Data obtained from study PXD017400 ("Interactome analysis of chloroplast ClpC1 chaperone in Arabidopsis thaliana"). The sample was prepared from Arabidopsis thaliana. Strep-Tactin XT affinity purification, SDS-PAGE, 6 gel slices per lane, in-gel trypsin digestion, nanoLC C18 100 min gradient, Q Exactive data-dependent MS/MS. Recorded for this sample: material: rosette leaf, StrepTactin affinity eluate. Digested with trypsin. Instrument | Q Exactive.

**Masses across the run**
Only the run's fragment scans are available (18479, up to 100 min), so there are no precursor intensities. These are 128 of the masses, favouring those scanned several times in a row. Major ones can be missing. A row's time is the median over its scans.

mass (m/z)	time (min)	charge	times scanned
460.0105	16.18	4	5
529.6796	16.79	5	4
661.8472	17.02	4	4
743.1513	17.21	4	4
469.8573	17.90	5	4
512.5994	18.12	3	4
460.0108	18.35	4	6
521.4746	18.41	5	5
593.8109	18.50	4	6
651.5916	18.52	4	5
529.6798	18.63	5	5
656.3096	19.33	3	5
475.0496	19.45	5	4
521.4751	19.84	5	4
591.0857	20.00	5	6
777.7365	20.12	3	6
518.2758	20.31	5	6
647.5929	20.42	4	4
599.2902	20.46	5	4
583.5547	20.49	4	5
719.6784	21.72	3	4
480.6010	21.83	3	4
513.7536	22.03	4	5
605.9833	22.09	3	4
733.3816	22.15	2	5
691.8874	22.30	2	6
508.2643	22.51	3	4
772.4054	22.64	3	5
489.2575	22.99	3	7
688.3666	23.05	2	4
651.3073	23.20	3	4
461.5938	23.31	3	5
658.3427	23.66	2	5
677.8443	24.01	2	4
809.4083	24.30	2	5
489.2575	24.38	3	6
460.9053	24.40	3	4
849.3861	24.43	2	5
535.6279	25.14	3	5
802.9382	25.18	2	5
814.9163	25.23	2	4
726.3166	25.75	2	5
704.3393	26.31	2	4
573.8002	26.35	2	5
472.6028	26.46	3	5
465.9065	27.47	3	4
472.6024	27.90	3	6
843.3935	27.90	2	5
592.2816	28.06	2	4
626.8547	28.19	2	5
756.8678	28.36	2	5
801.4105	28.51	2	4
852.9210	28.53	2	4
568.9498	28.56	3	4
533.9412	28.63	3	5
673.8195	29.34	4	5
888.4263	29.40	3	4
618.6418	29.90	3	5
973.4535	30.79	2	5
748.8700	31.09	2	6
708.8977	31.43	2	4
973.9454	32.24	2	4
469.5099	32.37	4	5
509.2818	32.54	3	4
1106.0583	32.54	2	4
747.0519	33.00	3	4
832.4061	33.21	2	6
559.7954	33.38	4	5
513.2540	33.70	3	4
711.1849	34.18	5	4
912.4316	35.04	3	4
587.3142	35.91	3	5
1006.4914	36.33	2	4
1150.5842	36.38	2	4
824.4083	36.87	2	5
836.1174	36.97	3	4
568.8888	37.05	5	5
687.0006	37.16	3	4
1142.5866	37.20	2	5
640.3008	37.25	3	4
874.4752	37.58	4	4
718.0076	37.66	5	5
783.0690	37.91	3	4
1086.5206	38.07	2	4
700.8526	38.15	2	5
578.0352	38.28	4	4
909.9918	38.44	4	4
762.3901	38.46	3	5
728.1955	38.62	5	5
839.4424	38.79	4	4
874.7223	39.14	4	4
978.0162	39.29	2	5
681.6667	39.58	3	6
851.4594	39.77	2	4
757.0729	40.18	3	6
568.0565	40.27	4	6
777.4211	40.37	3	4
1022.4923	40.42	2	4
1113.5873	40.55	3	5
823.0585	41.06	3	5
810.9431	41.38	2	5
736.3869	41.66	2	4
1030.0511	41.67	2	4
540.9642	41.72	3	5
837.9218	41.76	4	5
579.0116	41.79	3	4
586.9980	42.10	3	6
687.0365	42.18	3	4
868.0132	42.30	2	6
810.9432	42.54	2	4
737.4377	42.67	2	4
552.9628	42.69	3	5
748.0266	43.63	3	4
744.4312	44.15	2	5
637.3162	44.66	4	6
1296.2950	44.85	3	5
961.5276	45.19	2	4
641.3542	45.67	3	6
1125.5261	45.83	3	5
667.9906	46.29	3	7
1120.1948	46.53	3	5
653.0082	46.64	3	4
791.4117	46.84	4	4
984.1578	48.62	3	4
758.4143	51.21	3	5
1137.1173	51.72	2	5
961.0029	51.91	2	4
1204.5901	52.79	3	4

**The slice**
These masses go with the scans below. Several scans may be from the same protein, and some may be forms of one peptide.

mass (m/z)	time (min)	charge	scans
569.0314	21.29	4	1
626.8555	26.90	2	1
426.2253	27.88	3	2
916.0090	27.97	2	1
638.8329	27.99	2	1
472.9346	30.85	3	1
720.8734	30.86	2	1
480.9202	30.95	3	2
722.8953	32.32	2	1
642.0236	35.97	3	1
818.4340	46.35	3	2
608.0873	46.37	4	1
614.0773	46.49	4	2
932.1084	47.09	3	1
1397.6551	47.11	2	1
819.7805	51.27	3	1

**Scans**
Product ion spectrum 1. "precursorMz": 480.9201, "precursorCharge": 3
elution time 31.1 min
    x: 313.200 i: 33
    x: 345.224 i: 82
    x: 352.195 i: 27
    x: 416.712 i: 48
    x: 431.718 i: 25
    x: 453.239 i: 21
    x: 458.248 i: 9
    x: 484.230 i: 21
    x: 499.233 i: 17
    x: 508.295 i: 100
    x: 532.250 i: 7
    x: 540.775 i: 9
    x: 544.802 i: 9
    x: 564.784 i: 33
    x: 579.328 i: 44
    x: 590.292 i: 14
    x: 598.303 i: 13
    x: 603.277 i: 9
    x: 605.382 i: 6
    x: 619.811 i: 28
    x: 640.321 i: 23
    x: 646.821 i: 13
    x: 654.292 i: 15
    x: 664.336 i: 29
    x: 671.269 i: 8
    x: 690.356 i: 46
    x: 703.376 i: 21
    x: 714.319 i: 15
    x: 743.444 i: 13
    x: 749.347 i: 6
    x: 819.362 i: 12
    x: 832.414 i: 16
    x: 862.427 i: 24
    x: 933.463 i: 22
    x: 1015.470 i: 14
Best match: IAQIPVSEAYLGR plus an aluminium ion in place of three protons (+23.958 Da), site not determined
ID confidence: 0.90
Other possibilities: none close
Source protein: ATP synthase subunit alpha, chloroplastic (atpA, P56757)
Peak annotations: y3 = 345.224 | y9-H2O(2+) = 499.233 | y4 = 508.295 | y10(2+) = 564.784 | y5 = 579.328 | y11-H2O(2+) = 619.811 | y12(2+) = 664.336 | y6-H2O = 714.319 | y7 = 819.362 | b8 = 862.427 | b9 = 933.463 | y9 = 1015.470

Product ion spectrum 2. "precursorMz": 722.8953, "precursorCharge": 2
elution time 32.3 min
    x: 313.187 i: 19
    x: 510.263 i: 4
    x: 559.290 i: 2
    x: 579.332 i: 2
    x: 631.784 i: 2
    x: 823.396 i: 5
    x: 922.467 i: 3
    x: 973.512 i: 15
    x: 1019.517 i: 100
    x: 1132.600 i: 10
Best match: IAQIPVS(fo)EAYLGR
ID confidence: 0.35
Other possibilities: none close
Source protein: ATP synthase subunit alpha, chloroplastic (atpA, P56757), if the peptide is right
Peak annotations: b3 = 313.187 | y9(2+) = 510.263 | y5 = 579.332 | y7 = 823.396 | y8 = 922.467 | y9 = 1019.517 | y10 = 1132.600

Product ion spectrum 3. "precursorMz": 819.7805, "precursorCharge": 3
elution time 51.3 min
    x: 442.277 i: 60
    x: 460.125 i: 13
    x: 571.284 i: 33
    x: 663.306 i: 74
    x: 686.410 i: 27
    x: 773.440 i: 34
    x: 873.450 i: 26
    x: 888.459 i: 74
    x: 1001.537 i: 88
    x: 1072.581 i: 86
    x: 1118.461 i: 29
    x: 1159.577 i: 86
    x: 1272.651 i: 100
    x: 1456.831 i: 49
Best match: (fo)-RSVYEPLQTGLIAIDSMIPIGR
ID confidence: 0.70
Other possibilities: RS(fo)VYEPLQTGLIAIDSMIPIGR (0.15)
Source protein: ATP synthase subunit alpha, chloroplastic (atpA, P56757)
Peak annotations (top candidate): y4 = 442.277 | b10-H2O(2+) = 571.284 | b5 = 663.306 | y6 = 686.410 | y7 = 773.440 | b7 = 873.450 | y8 = 888.459 | y9 = 1001.537 | y10 = 1072.581 | b10 = 1159.577 | b11 = 1272.651 | y14 = 1456.831

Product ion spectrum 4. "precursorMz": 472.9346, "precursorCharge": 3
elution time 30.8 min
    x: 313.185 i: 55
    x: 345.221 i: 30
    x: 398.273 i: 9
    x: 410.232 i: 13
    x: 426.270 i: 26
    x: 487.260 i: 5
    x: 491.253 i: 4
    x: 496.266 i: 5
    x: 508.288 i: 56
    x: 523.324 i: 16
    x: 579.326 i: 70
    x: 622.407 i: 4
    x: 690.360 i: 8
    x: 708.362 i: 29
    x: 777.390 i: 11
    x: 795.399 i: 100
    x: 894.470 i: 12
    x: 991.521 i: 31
Against scan 1, the neutral mass is about 23.96 Da lighter. The peaks in common include scan 1's y3, y4 and y5. Shifted by that mass: that scan's y7 to 795.399, y9 to 991.521.
Best match: IAQIPVSEAYLGR
ID confidence: 0.99
Other possibilities: none close
Source protein: ATP synthase subunit alpha, chloroplastic (atpA, P56757)
Peak annotations: b3 = 313.185 | y3 = 345.221 | a4 = 398.273 | b4 = 426.270 | y9-H2O(2+) = 487.260 | y9(2+) = 496.266 | y4 = 508.288 | b5 = 523.324 | y5 = 579.326 | y6-H2O = 690.360 | y6 = 708.362 | y7-H2O = 777.390 | y7 = 795.399 | y8 = 894.470 | y9 = 991.521

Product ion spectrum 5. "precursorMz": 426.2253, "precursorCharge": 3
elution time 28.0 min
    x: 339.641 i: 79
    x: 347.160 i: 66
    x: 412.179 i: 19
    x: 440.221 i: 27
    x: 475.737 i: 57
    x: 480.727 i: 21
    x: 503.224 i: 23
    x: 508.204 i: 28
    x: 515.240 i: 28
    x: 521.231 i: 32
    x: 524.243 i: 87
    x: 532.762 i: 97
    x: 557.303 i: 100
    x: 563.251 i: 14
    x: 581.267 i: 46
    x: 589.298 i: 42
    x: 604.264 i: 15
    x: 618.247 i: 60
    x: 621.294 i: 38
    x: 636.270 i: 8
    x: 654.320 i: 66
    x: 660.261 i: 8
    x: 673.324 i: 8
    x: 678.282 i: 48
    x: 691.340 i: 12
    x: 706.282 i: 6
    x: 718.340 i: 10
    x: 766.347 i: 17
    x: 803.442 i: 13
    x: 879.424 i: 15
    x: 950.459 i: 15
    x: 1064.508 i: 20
Best match: VINALANPIDGR + an aluminium ion in place of three protons (+23.958 Da) (site open)
ID confidence: 0.90
Other possibilities: none close
Source protein: ATP synthase subunit alpha, chloroplastic (atpA, P56757)
Peak annotations: y6-NH3(2+) = 339.641 | y8(2+) = 440.221 | y9(2+) = 475.737 | y10-NH3(2+) = 524.243 | y10(2+) = 532.762 | y5-H2O = 563.251 | y5 = 581.267 | y11(2+) = 589.298 | y6-NH3 = 678.282 | y7 = 766.347 | y8 = 879.424 | y9 = 950.459 | y10 = 1064.508

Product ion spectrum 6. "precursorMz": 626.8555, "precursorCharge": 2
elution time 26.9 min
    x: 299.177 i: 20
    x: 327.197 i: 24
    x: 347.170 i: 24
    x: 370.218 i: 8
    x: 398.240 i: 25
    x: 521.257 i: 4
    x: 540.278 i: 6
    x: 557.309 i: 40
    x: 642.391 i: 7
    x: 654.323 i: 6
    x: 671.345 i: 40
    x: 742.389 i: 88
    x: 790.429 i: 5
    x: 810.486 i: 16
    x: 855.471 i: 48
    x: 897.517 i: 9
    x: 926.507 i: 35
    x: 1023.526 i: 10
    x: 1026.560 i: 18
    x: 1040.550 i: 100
Against scan 5, this peptide measures about 23.96 Da lighter. Shifted by that mass: scan 5's y5 to 557.309, y7 to 742.389, y8 to 855.471, y9 to 926.507, y10 to 1040.550.
Best match: VINALANPIDGR
ID confidence: 0.99
Other possibilities: none close
Source protein: ATP synthase subunit alpha, chloroplastic (atpA, P56757)
Peak annotations: b3 = 327.197 | y3 = 347.170 | b4 = 398.240 | y5-NH3 = 540.278 | y5 = 557.309 | y6-NH3 = 654.323 | y6 = 671.345 | y7 = 742.389 | y8 = 855.471 | y9 = 926.507 | y10-NH3 = 1023.526 | y10 = 1040.550
Looks chimeric with: LIESPAPGIISR, charge 2, m/z 626.87; its peaks: y6 = 642.391 | y8 = 810.486 | y9 = 897.517 | y10 = 1026.560

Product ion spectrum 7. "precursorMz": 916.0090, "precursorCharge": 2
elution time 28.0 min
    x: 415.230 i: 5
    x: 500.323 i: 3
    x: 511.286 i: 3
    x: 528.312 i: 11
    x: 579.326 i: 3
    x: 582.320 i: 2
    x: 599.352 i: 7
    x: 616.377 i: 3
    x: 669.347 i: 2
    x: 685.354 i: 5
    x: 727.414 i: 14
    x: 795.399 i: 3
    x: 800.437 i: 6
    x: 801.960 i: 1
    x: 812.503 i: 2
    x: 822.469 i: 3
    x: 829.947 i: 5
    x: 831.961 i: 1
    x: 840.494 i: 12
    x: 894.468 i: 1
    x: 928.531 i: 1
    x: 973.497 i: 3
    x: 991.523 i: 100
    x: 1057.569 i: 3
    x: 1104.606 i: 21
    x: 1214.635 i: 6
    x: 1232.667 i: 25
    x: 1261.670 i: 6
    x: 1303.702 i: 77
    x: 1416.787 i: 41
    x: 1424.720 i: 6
Against scan 4, the neutral mass is about 414.22 Da heavier. Shared peaks include that scan's y5, y7, y8 and y9. Moved by the same mass: scan 4's b3 to 727.414 (b7 here), b4 to 840.494 (b8 here).
Best match: (cam)-ATGKIAQIPVSEAYLGR
ID confidence: 0.60
Other possibilities: ATGK(cam)IAQIPVSEAYLGR (0.15)
Source protein: ATP synthase subunit alpha, chloroplastic (atpA, P56757), if the peptide is right
Peak annotations (top candidate): b4 = 415.230 | a5 = 500.323 | b5-NH3 = 511.286 | b5 = 528.312 | y5 = 579.326 | b6-NH3 = 582.320 | b6 = 599.352 | b7 = 727.414 | y7 = 795.399 | b15(2+) = 800.437 | a8 = 812.503 | b8 = 840.494 | y8 = 894.468 | y9 = 991.523 | y10 = 1104.606 | y11 = 1232.667 | y12 = 1303.702 | y13 = 1416.787

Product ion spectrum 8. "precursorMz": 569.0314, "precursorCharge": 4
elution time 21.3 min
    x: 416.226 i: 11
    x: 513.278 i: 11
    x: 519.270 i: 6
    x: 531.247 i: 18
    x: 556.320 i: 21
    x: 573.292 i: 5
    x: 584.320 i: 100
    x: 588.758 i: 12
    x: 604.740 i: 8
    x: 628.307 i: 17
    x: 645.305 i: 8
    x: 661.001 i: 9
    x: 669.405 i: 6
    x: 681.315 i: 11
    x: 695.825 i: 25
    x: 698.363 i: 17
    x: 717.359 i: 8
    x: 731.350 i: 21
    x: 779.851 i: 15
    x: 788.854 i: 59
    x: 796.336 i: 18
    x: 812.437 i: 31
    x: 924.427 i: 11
Best match: AIRDGAIDATIDHKN(deam)GC(cam)MVSK
ID confidence: 0.95
Other possibilities: none close
Source protein: 26S proteasome non-ATPase regulatory subunit 3 homolog A (RPN3A, Q9LNU4) (or a close relative)
Peak annotations: b5 = 513.278 | y9(2+) = 531.247 | a6 = 556.320 | b6 = 584.320 | y10(2+) = 588.758 | y11(2+) = 645.305 | y6 = 681.315 | y12(2+) = 695.825 | y13(2+) = 731.350 | y14-H2O(2+) = 779.851 | y14(2+) = 788.854 | y7 = 796.336 | b8 = 812.437 | y8 = 924.427

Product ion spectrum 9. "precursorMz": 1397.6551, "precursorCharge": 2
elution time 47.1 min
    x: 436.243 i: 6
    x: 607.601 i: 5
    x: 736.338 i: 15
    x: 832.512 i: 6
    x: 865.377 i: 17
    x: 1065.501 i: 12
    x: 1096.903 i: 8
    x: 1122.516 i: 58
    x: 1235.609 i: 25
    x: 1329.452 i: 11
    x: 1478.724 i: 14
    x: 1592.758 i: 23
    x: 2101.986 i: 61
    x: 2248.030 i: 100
Best match: FVGSGVFGSNSYDELIGSLEGNEGFGR
ID confidence: 0.90
Other possibilities: none close
Source protein: Alpha-glucan phosphorylase 1 (PHS1, Q9LIB2)
Peak annotations: y7 = 736.338 | y8 = 865.377 | y10 = 1065.501 | y11 = 1122.516 | y12 = 1235.609 | y15 = 1592.758 | y21 = 2248.030

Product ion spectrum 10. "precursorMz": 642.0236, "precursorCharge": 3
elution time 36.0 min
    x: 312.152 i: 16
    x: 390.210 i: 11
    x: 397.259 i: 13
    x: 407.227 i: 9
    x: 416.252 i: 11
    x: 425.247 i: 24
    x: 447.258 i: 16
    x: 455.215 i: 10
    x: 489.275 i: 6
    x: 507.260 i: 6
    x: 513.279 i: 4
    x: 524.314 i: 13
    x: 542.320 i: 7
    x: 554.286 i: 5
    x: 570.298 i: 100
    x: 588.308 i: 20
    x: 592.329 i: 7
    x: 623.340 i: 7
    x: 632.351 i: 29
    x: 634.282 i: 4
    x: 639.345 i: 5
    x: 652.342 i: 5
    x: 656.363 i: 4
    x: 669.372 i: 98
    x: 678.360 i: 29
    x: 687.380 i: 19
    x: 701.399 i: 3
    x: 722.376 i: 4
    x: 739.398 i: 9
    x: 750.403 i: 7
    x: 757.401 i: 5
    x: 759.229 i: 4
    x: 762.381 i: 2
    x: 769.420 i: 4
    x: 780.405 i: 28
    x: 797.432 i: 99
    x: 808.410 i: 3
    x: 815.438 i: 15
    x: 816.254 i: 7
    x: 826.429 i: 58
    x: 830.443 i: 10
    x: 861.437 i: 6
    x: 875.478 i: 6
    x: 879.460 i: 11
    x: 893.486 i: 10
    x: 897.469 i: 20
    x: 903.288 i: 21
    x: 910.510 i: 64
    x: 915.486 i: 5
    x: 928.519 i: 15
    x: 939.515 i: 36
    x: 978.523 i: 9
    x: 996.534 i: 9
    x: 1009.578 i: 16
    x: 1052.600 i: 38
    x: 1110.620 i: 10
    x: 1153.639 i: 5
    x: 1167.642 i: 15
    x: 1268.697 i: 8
Best match: not identified

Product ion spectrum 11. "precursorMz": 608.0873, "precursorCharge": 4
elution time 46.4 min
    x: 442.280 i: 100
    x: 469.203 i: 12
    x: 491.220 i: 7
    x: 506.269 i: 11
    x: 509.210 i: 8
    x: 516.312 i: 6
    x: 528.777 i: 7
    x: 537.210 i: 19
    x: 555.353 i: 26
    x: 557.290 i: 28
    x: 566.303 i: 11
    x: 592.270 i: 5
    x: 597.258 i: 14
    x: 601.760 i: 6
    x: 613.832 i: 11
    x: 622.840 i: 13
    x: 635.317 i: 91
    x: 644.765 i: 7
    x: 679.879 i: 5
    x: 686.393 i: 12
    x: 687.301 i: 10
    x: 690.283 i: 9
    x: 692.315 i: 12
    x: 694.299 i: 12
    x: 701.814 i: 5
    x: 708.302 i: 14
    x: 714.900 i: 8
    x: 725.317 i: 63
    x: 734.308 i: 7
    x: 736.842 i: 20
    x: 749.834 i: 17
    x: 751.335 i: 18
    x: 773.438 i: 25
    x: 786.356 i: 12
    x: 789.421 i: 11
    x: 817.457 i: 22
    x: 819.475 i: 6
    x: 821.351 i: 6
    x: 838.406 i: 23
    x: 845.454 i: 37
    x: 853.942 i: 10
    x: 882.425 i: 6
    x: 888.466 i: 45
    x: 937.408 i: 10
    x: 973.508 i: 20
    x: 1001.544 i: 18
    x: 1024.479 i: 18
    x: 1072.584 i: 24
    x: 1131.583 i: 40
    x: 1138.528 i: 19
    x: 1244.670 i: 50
Best match: RSVYEPLQTGLIAIDSMIPIGR
ID confidence: 0.99
Other possibilities: none close
Source protein: ATP synthase subunit alpha, chloroplastic (atpA, P56757)
Peak annotations: y4 = 442.280 | b4 = 506.269 | b9-H2O(2+) = 528.777 | b10-H2O(2+) = 557.290 | b10(2+) = 566.303 | b11-H2O(2+) = 613.832 | b11(2+) = 622.840 | b5 = 635.317 | b13(2+) = 714.900 | y7 = 773.438 | a7 = 817.457 | b7 = 845.454 | y8 = 888.466 | b8 = 973.508 | y9 = 1001.544 | y10 = 1072.584 | b10 = 1131.583 | b11 = 1244.670

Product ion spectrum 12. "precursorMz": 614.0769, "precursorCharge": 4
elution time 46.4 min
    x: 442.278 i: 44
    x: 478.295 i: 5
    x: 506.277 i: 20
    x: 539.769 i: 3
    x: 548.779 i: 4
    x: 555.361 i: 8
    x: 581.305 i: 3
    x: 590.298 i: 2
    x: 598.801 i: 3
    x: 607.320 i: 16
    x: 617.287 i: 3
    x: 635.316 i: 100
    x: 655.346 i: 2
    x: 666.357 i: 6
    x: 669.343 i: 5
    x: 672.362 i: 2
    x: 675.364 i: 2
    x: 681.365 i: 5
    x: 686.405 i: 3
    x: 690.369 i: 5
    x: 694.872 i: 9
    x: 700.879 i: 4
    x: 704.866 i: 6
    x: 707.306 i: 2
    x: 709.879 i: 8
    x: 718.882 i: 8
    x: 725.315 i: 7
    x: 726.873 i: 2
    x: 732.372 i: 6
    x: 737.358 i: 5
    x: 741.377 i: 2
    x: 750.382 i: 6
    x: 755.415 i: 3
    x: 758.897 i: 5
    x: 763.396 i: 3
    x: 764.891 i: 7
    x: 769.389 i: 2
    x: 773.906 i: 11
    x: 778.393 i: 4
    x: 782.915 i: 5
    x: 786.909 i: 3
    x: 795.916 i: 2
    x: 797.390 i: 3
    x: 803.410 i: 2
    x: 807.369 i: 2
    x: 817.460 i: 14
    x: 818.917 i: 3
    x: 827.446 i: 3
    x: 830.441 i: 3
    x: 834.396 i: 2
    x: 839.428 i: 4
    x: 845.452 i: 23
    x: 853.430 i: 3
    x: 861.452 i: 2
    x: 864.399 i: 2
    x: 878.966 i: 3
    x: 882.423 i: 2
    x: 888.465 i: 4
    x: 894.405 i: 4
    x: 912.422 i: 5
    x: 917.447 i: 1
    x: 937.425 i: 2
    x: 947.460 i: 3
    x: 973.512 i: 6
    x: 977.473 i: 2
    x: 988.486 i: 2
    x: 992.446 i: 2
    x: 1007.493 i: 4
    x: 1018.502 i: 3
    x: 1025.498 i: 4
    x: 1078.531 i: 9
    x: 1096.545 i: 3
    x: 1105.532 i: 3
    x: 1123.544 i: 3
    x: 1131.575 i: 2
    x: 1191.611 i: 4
Relative to scan 11, this peptide measures about 23.96 Da heavier. Recurring here: that scan's b4, b5, b7, b8, b10 and y4. Moved by the same mass: scan 11's y8 to 912.422, y9 to 1025.498, y10 to 1096.545.
Best match: RSVYEPLQTGLIAIDSMIPIGR plus an aluminium ion in place of three protons (+23.958 Da), site not determined
ID confidence: 0.90
Other possibilities: none close
Source protein: ATP synthase subunit alpha, chloroplastic (atpA, P56757)
Peak annotations: y4 = 442.278 | b4 = 506.277 | y10-H2O(2+) = 539.769 | y10(2+) = 548.779 | y5 = 555.361 | a5 = 607.320 | b5 = 635.316 | y13-H2O(2+) = 681.365 | y6 = 686.405 | y13(2+) = 690.369 | b6 = 732.372 | y7-H2O = 755.415 | y15-H2O(2+) = 795.916 | a7 = 817.460 | b7-H2O = 827.446 | b7 = 845.452 | y16(2+) = 861.452 | y8-H2O = 894.405 | y8 = 912.422 | b8 = 973.512 | y9-H2O = 1007.493 | y9 = 1025.498 | y10-H2O = 1078.531 | y10 = 1096.545 | b10 = 1131.575 | y11-H2O = 1191.611

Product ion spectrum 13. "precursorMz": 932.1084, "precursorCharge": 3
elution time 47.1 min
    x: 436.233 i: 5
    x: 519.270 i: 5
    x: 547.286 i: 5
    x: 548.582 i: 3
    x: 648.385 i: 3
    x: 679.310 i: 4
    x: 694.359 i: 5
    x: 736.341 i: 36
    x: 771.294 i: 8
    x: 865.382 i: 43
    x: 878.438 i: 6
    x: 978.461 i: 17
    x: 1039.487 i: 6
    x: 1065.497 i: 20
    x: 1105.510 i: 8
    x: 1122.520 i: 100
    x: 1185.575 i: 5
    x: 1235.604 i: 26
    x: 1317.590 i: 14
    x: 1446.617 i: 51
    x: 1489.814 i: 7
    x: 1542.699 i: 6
The same neutral mass as scan 9, at another charge and at about the same time. Shared peaks include that scan's y7, y8, y10, y11 and y12.
Best match: FVGSGVFGSNSYDELIGSLEGNEGFGR
ID confidence: 0.99
Other possibilities: none close
Source protein: Alpha-glucan phosphorylase 1 (PHS1, Q9LIB2)
Peak annotations: y4 = 436.233 | b6 = 547.286 | y6 = 679.310 | b7 = 694.359 | y7 = 736.341 | y8 = 865.382 | y9 = 978.461 | b11 = 1039.487 | y10 = 1065.497 | y11-NH3 = 1105.510 | y11 = 1122.520 | y12 = 1235.604 | b13 = 1317.590 | b14 = 1446.617 | b15-NH3 = 1542.699

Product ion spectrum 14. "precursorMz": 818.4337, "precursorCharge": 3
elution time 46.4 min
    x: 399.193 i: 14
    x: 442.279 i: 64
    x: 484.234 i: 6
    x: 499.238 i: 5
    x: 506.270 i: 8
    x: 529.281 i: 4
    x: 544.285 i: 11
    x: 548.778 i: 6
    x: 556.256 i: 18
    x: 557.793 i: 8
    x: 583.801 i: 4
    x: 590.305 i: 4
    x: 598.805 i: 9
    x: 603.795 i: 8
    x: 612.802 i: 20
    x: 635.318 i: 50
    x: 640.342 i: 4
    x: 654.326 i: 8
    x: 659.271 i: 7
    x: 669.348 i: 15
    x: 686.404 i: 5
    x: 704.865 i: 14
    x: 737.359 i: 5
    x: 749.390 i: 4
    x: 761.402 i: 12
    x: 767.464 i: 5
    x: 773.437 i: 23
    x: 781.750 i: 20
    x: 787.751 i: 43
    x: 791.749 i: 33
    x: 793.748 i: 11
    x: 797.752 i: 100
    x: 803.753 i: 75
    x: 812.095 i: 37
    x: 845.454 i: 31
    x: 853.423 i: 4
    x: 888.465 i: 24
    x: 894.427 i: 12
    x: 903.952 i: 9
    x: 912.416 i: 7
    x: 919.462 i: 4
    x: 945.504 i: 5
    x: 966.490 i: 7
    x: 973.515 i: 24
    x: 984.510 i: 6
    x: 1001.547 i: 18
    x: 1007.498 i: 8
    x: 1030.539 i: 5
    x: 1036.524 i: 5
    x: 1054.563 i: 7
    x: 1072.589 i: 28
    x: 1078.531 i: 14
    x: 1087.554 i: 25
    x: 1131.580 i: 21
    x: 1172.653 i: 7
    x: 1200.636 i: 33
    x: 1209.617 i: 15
Same neutral mass as scan 12, at another charge and at about the same time. The peaks in common include scan 12's b5, b7, b8, b10, y4, y6, y8 and y10(2+).
Best match: RSVYEPLQTGLIAIDSMIPIGR + an aluminium ion in place of three protons (+23.958 Da) (site open)
ID confidence: 0.90
Other possibilities: none close
Source protein: ATP synthase subunit alpha, chloroplastic (atpA, P56757)
Peak annotations: y4 = 442.279 | b4 = 506.270 | y10(2+) = 548.778 | b5 = 635.318 | y6 = 686.404 | y7 = 773.437 | b7 = 845.454 | y8 = 912.416 | b8 = 973.515 | y9-H2O = 1007.498 | y10-H2O = 1078.531 | b10 = 1131.580 | y11 = 1209.617

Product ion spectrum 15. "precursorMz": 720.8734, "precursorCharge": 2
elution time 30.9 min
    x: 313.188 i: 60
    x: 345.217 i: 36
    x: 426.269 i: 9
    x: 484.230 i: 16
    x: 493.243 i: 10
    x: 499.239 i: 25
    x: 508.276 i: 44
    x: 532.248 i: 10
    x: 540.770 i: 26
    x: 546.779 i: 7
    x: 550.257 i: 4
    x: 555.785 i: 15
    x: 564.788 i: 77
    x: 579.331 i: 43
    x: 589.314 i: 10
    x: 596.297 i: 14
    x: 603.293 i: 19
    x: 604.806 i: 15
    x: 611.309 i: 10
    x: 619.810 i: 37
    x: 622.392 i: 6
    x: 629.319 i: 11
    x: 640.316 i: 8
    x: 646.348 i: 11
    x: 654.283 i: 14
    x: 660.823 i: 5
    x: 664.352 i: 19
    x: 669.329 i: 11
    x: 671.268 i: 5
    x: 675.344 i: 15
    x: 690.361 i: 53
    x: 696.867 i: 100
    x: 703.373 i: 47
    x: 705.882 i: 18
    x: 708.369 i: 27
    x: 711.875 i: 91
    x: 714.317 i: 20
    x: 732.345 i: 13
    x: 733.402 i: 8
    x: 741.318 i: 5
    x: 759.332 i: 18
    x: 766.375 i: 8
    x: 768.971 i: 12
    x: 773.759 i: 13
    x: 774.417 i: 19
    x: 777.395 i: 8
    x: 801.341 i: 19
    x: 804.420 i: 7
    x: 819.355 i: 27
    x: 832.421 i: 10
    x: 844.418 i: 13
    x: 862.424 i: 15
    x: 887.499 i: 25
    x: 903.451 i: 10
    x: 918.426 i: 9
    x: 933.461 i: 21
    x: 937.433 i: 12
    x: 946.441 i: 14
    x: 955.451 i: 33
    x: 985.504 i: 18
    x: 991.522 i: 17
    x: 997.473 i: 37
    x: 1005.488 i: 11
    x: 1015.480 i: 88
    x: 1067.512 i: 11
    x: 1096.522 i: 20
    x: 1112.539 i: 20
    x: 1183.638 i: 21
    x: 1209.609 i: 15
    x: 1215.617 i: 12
Same neutral mass as scan 1, in a different charge state and at about the same time. Shared peaks include that scan's b8, b9, y5, y7, y9 and y10(2+).
Best match: IAQIPVSEAYLGR plus an aluminium ion in place of three protons (+23.958 Da), site not determined
ID confidence: 0.90
Other possibilities: none close
Source protein: ATP synthase subunit alpha, chloroplastic (atpA, P56757)
Peak annotations: b3 = 313.188 | b4 = 426.269 | y9-H2O(2+) = 499.239 | y10-H2O(2+) = 555.785 | y10(2+) = 564.788 | y5 = 579.331 | y11-H2O(2+) = 619.810 | b6 = 622.392 | parent-H2O(2+) = 711.875 | y6-H2O = 714.317 | y7-H2O = 801.341 | y7 = 819.355 | b8-H2O = 844.418 | b8 = 862.424 | y8 = 918.426 | b9 = 933.461 | y9-H2O = 997.473 | y9 = 1015.480 | b10 = 1096.522 | b11 = 1209.609

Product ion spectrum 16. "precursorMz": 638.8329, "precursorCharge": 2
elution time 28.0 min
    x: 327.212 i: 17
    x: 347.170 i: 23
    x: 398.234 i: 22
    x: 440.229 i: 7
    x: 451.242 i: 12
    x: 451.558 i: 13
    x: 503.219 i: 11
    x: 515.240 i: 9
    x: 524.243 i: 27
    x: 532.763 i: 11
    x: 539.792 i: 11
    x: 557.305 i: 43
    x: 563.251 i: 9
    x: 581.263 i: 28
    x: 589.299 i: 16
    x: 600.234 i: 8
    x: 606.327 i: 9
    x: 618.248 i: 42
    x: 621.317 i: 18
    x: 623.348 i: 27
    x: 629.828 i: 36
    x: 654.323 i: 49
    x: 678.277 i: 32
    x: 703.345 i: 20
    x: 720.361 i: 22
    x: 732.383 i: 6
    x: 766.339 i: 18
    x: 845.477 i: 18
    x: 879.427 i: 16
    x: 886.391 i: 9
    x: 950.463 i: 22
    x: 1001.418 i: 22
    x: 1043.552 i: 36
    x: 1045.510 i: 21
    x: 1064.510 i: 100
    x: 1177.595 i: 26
Same neutral mass and time as scan 5, whose y5, y7, y8, y8(2+), y9, y10, y10(2+) and y11(2+) recur. So this is probably the same peptide, although on its own this scan gives no match.
Best match: none found

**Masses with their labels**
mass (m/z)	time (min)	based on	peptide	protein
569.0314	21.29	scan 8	AIRDGAIDATIDHKN(deam)GC(cam)MVSK	RPN3A (or a close relative)
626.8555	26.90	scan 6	VINALANPIDGR	atpA
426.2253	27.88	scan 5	VINALANPIDGR plus an aluminium ion in place of three protons (+23.958 Da), site not determined	atpA
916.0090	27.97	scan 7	(cam)-ATGKIAQIPVSEAYLGR (uncertain)	atpA, if the peptide is right
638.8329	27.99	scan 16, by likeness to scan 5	VINALANPIDGR + an aluminium ion in place of three protons (+23.958 Da) (site open)	atpA
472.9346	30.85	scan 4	IAQIPVSEAYLGR	atpA
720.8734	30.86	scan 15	IAQIPVSEAYLGR with an aluminium ion in place of three protons (+23.958 Da); the site is not settled	atpA
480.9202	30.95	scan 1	IAQIPVSEAYLGR with an aluminium ion in place of three protons (+23.958 Da) (unlocalised)	atpA
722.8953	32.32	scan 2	IAQIPVS(fo)EAYLGR (only a guess)	atpA, if the peptide is right
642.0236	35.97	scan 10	not assigned	-
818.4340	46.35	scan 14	RSVYEPLQTGLIAIDSMIPIGR + an aluminium ion in place of three protons (+23.958 Da) (site open)	atpA
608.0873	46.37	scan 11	RSVYEPLQTGLIAIDSMIPIGR	atpA
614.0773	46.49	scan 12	RSVYEPLQTGLIAIDSMIPIGR plus an aluminium ion in place of three protons (+23.958 Da), site not determined	atpA
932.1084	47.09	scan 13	FVGSGVFGSNSYDELIGSLEGNEGFGR	PHS1
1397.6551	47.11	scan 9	FVGSGVFGSNSYDELIGSLEGNEGFGR	PHS1
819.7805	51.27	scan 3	(fo)-RSVYEPLQTGLIAIDSMIPIGR (site uncertain)	atpA

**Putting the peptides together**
- Scans 1, 3, 4, 5, 6, 11, 12, 14 and 15: 3 peptides of ATP synthase subunit alpha, chloroplastic (atpA, P56757). These scans cover residues 95-119 and 141-162 of its 507 residues. Scans 2 and 7 may belong here too.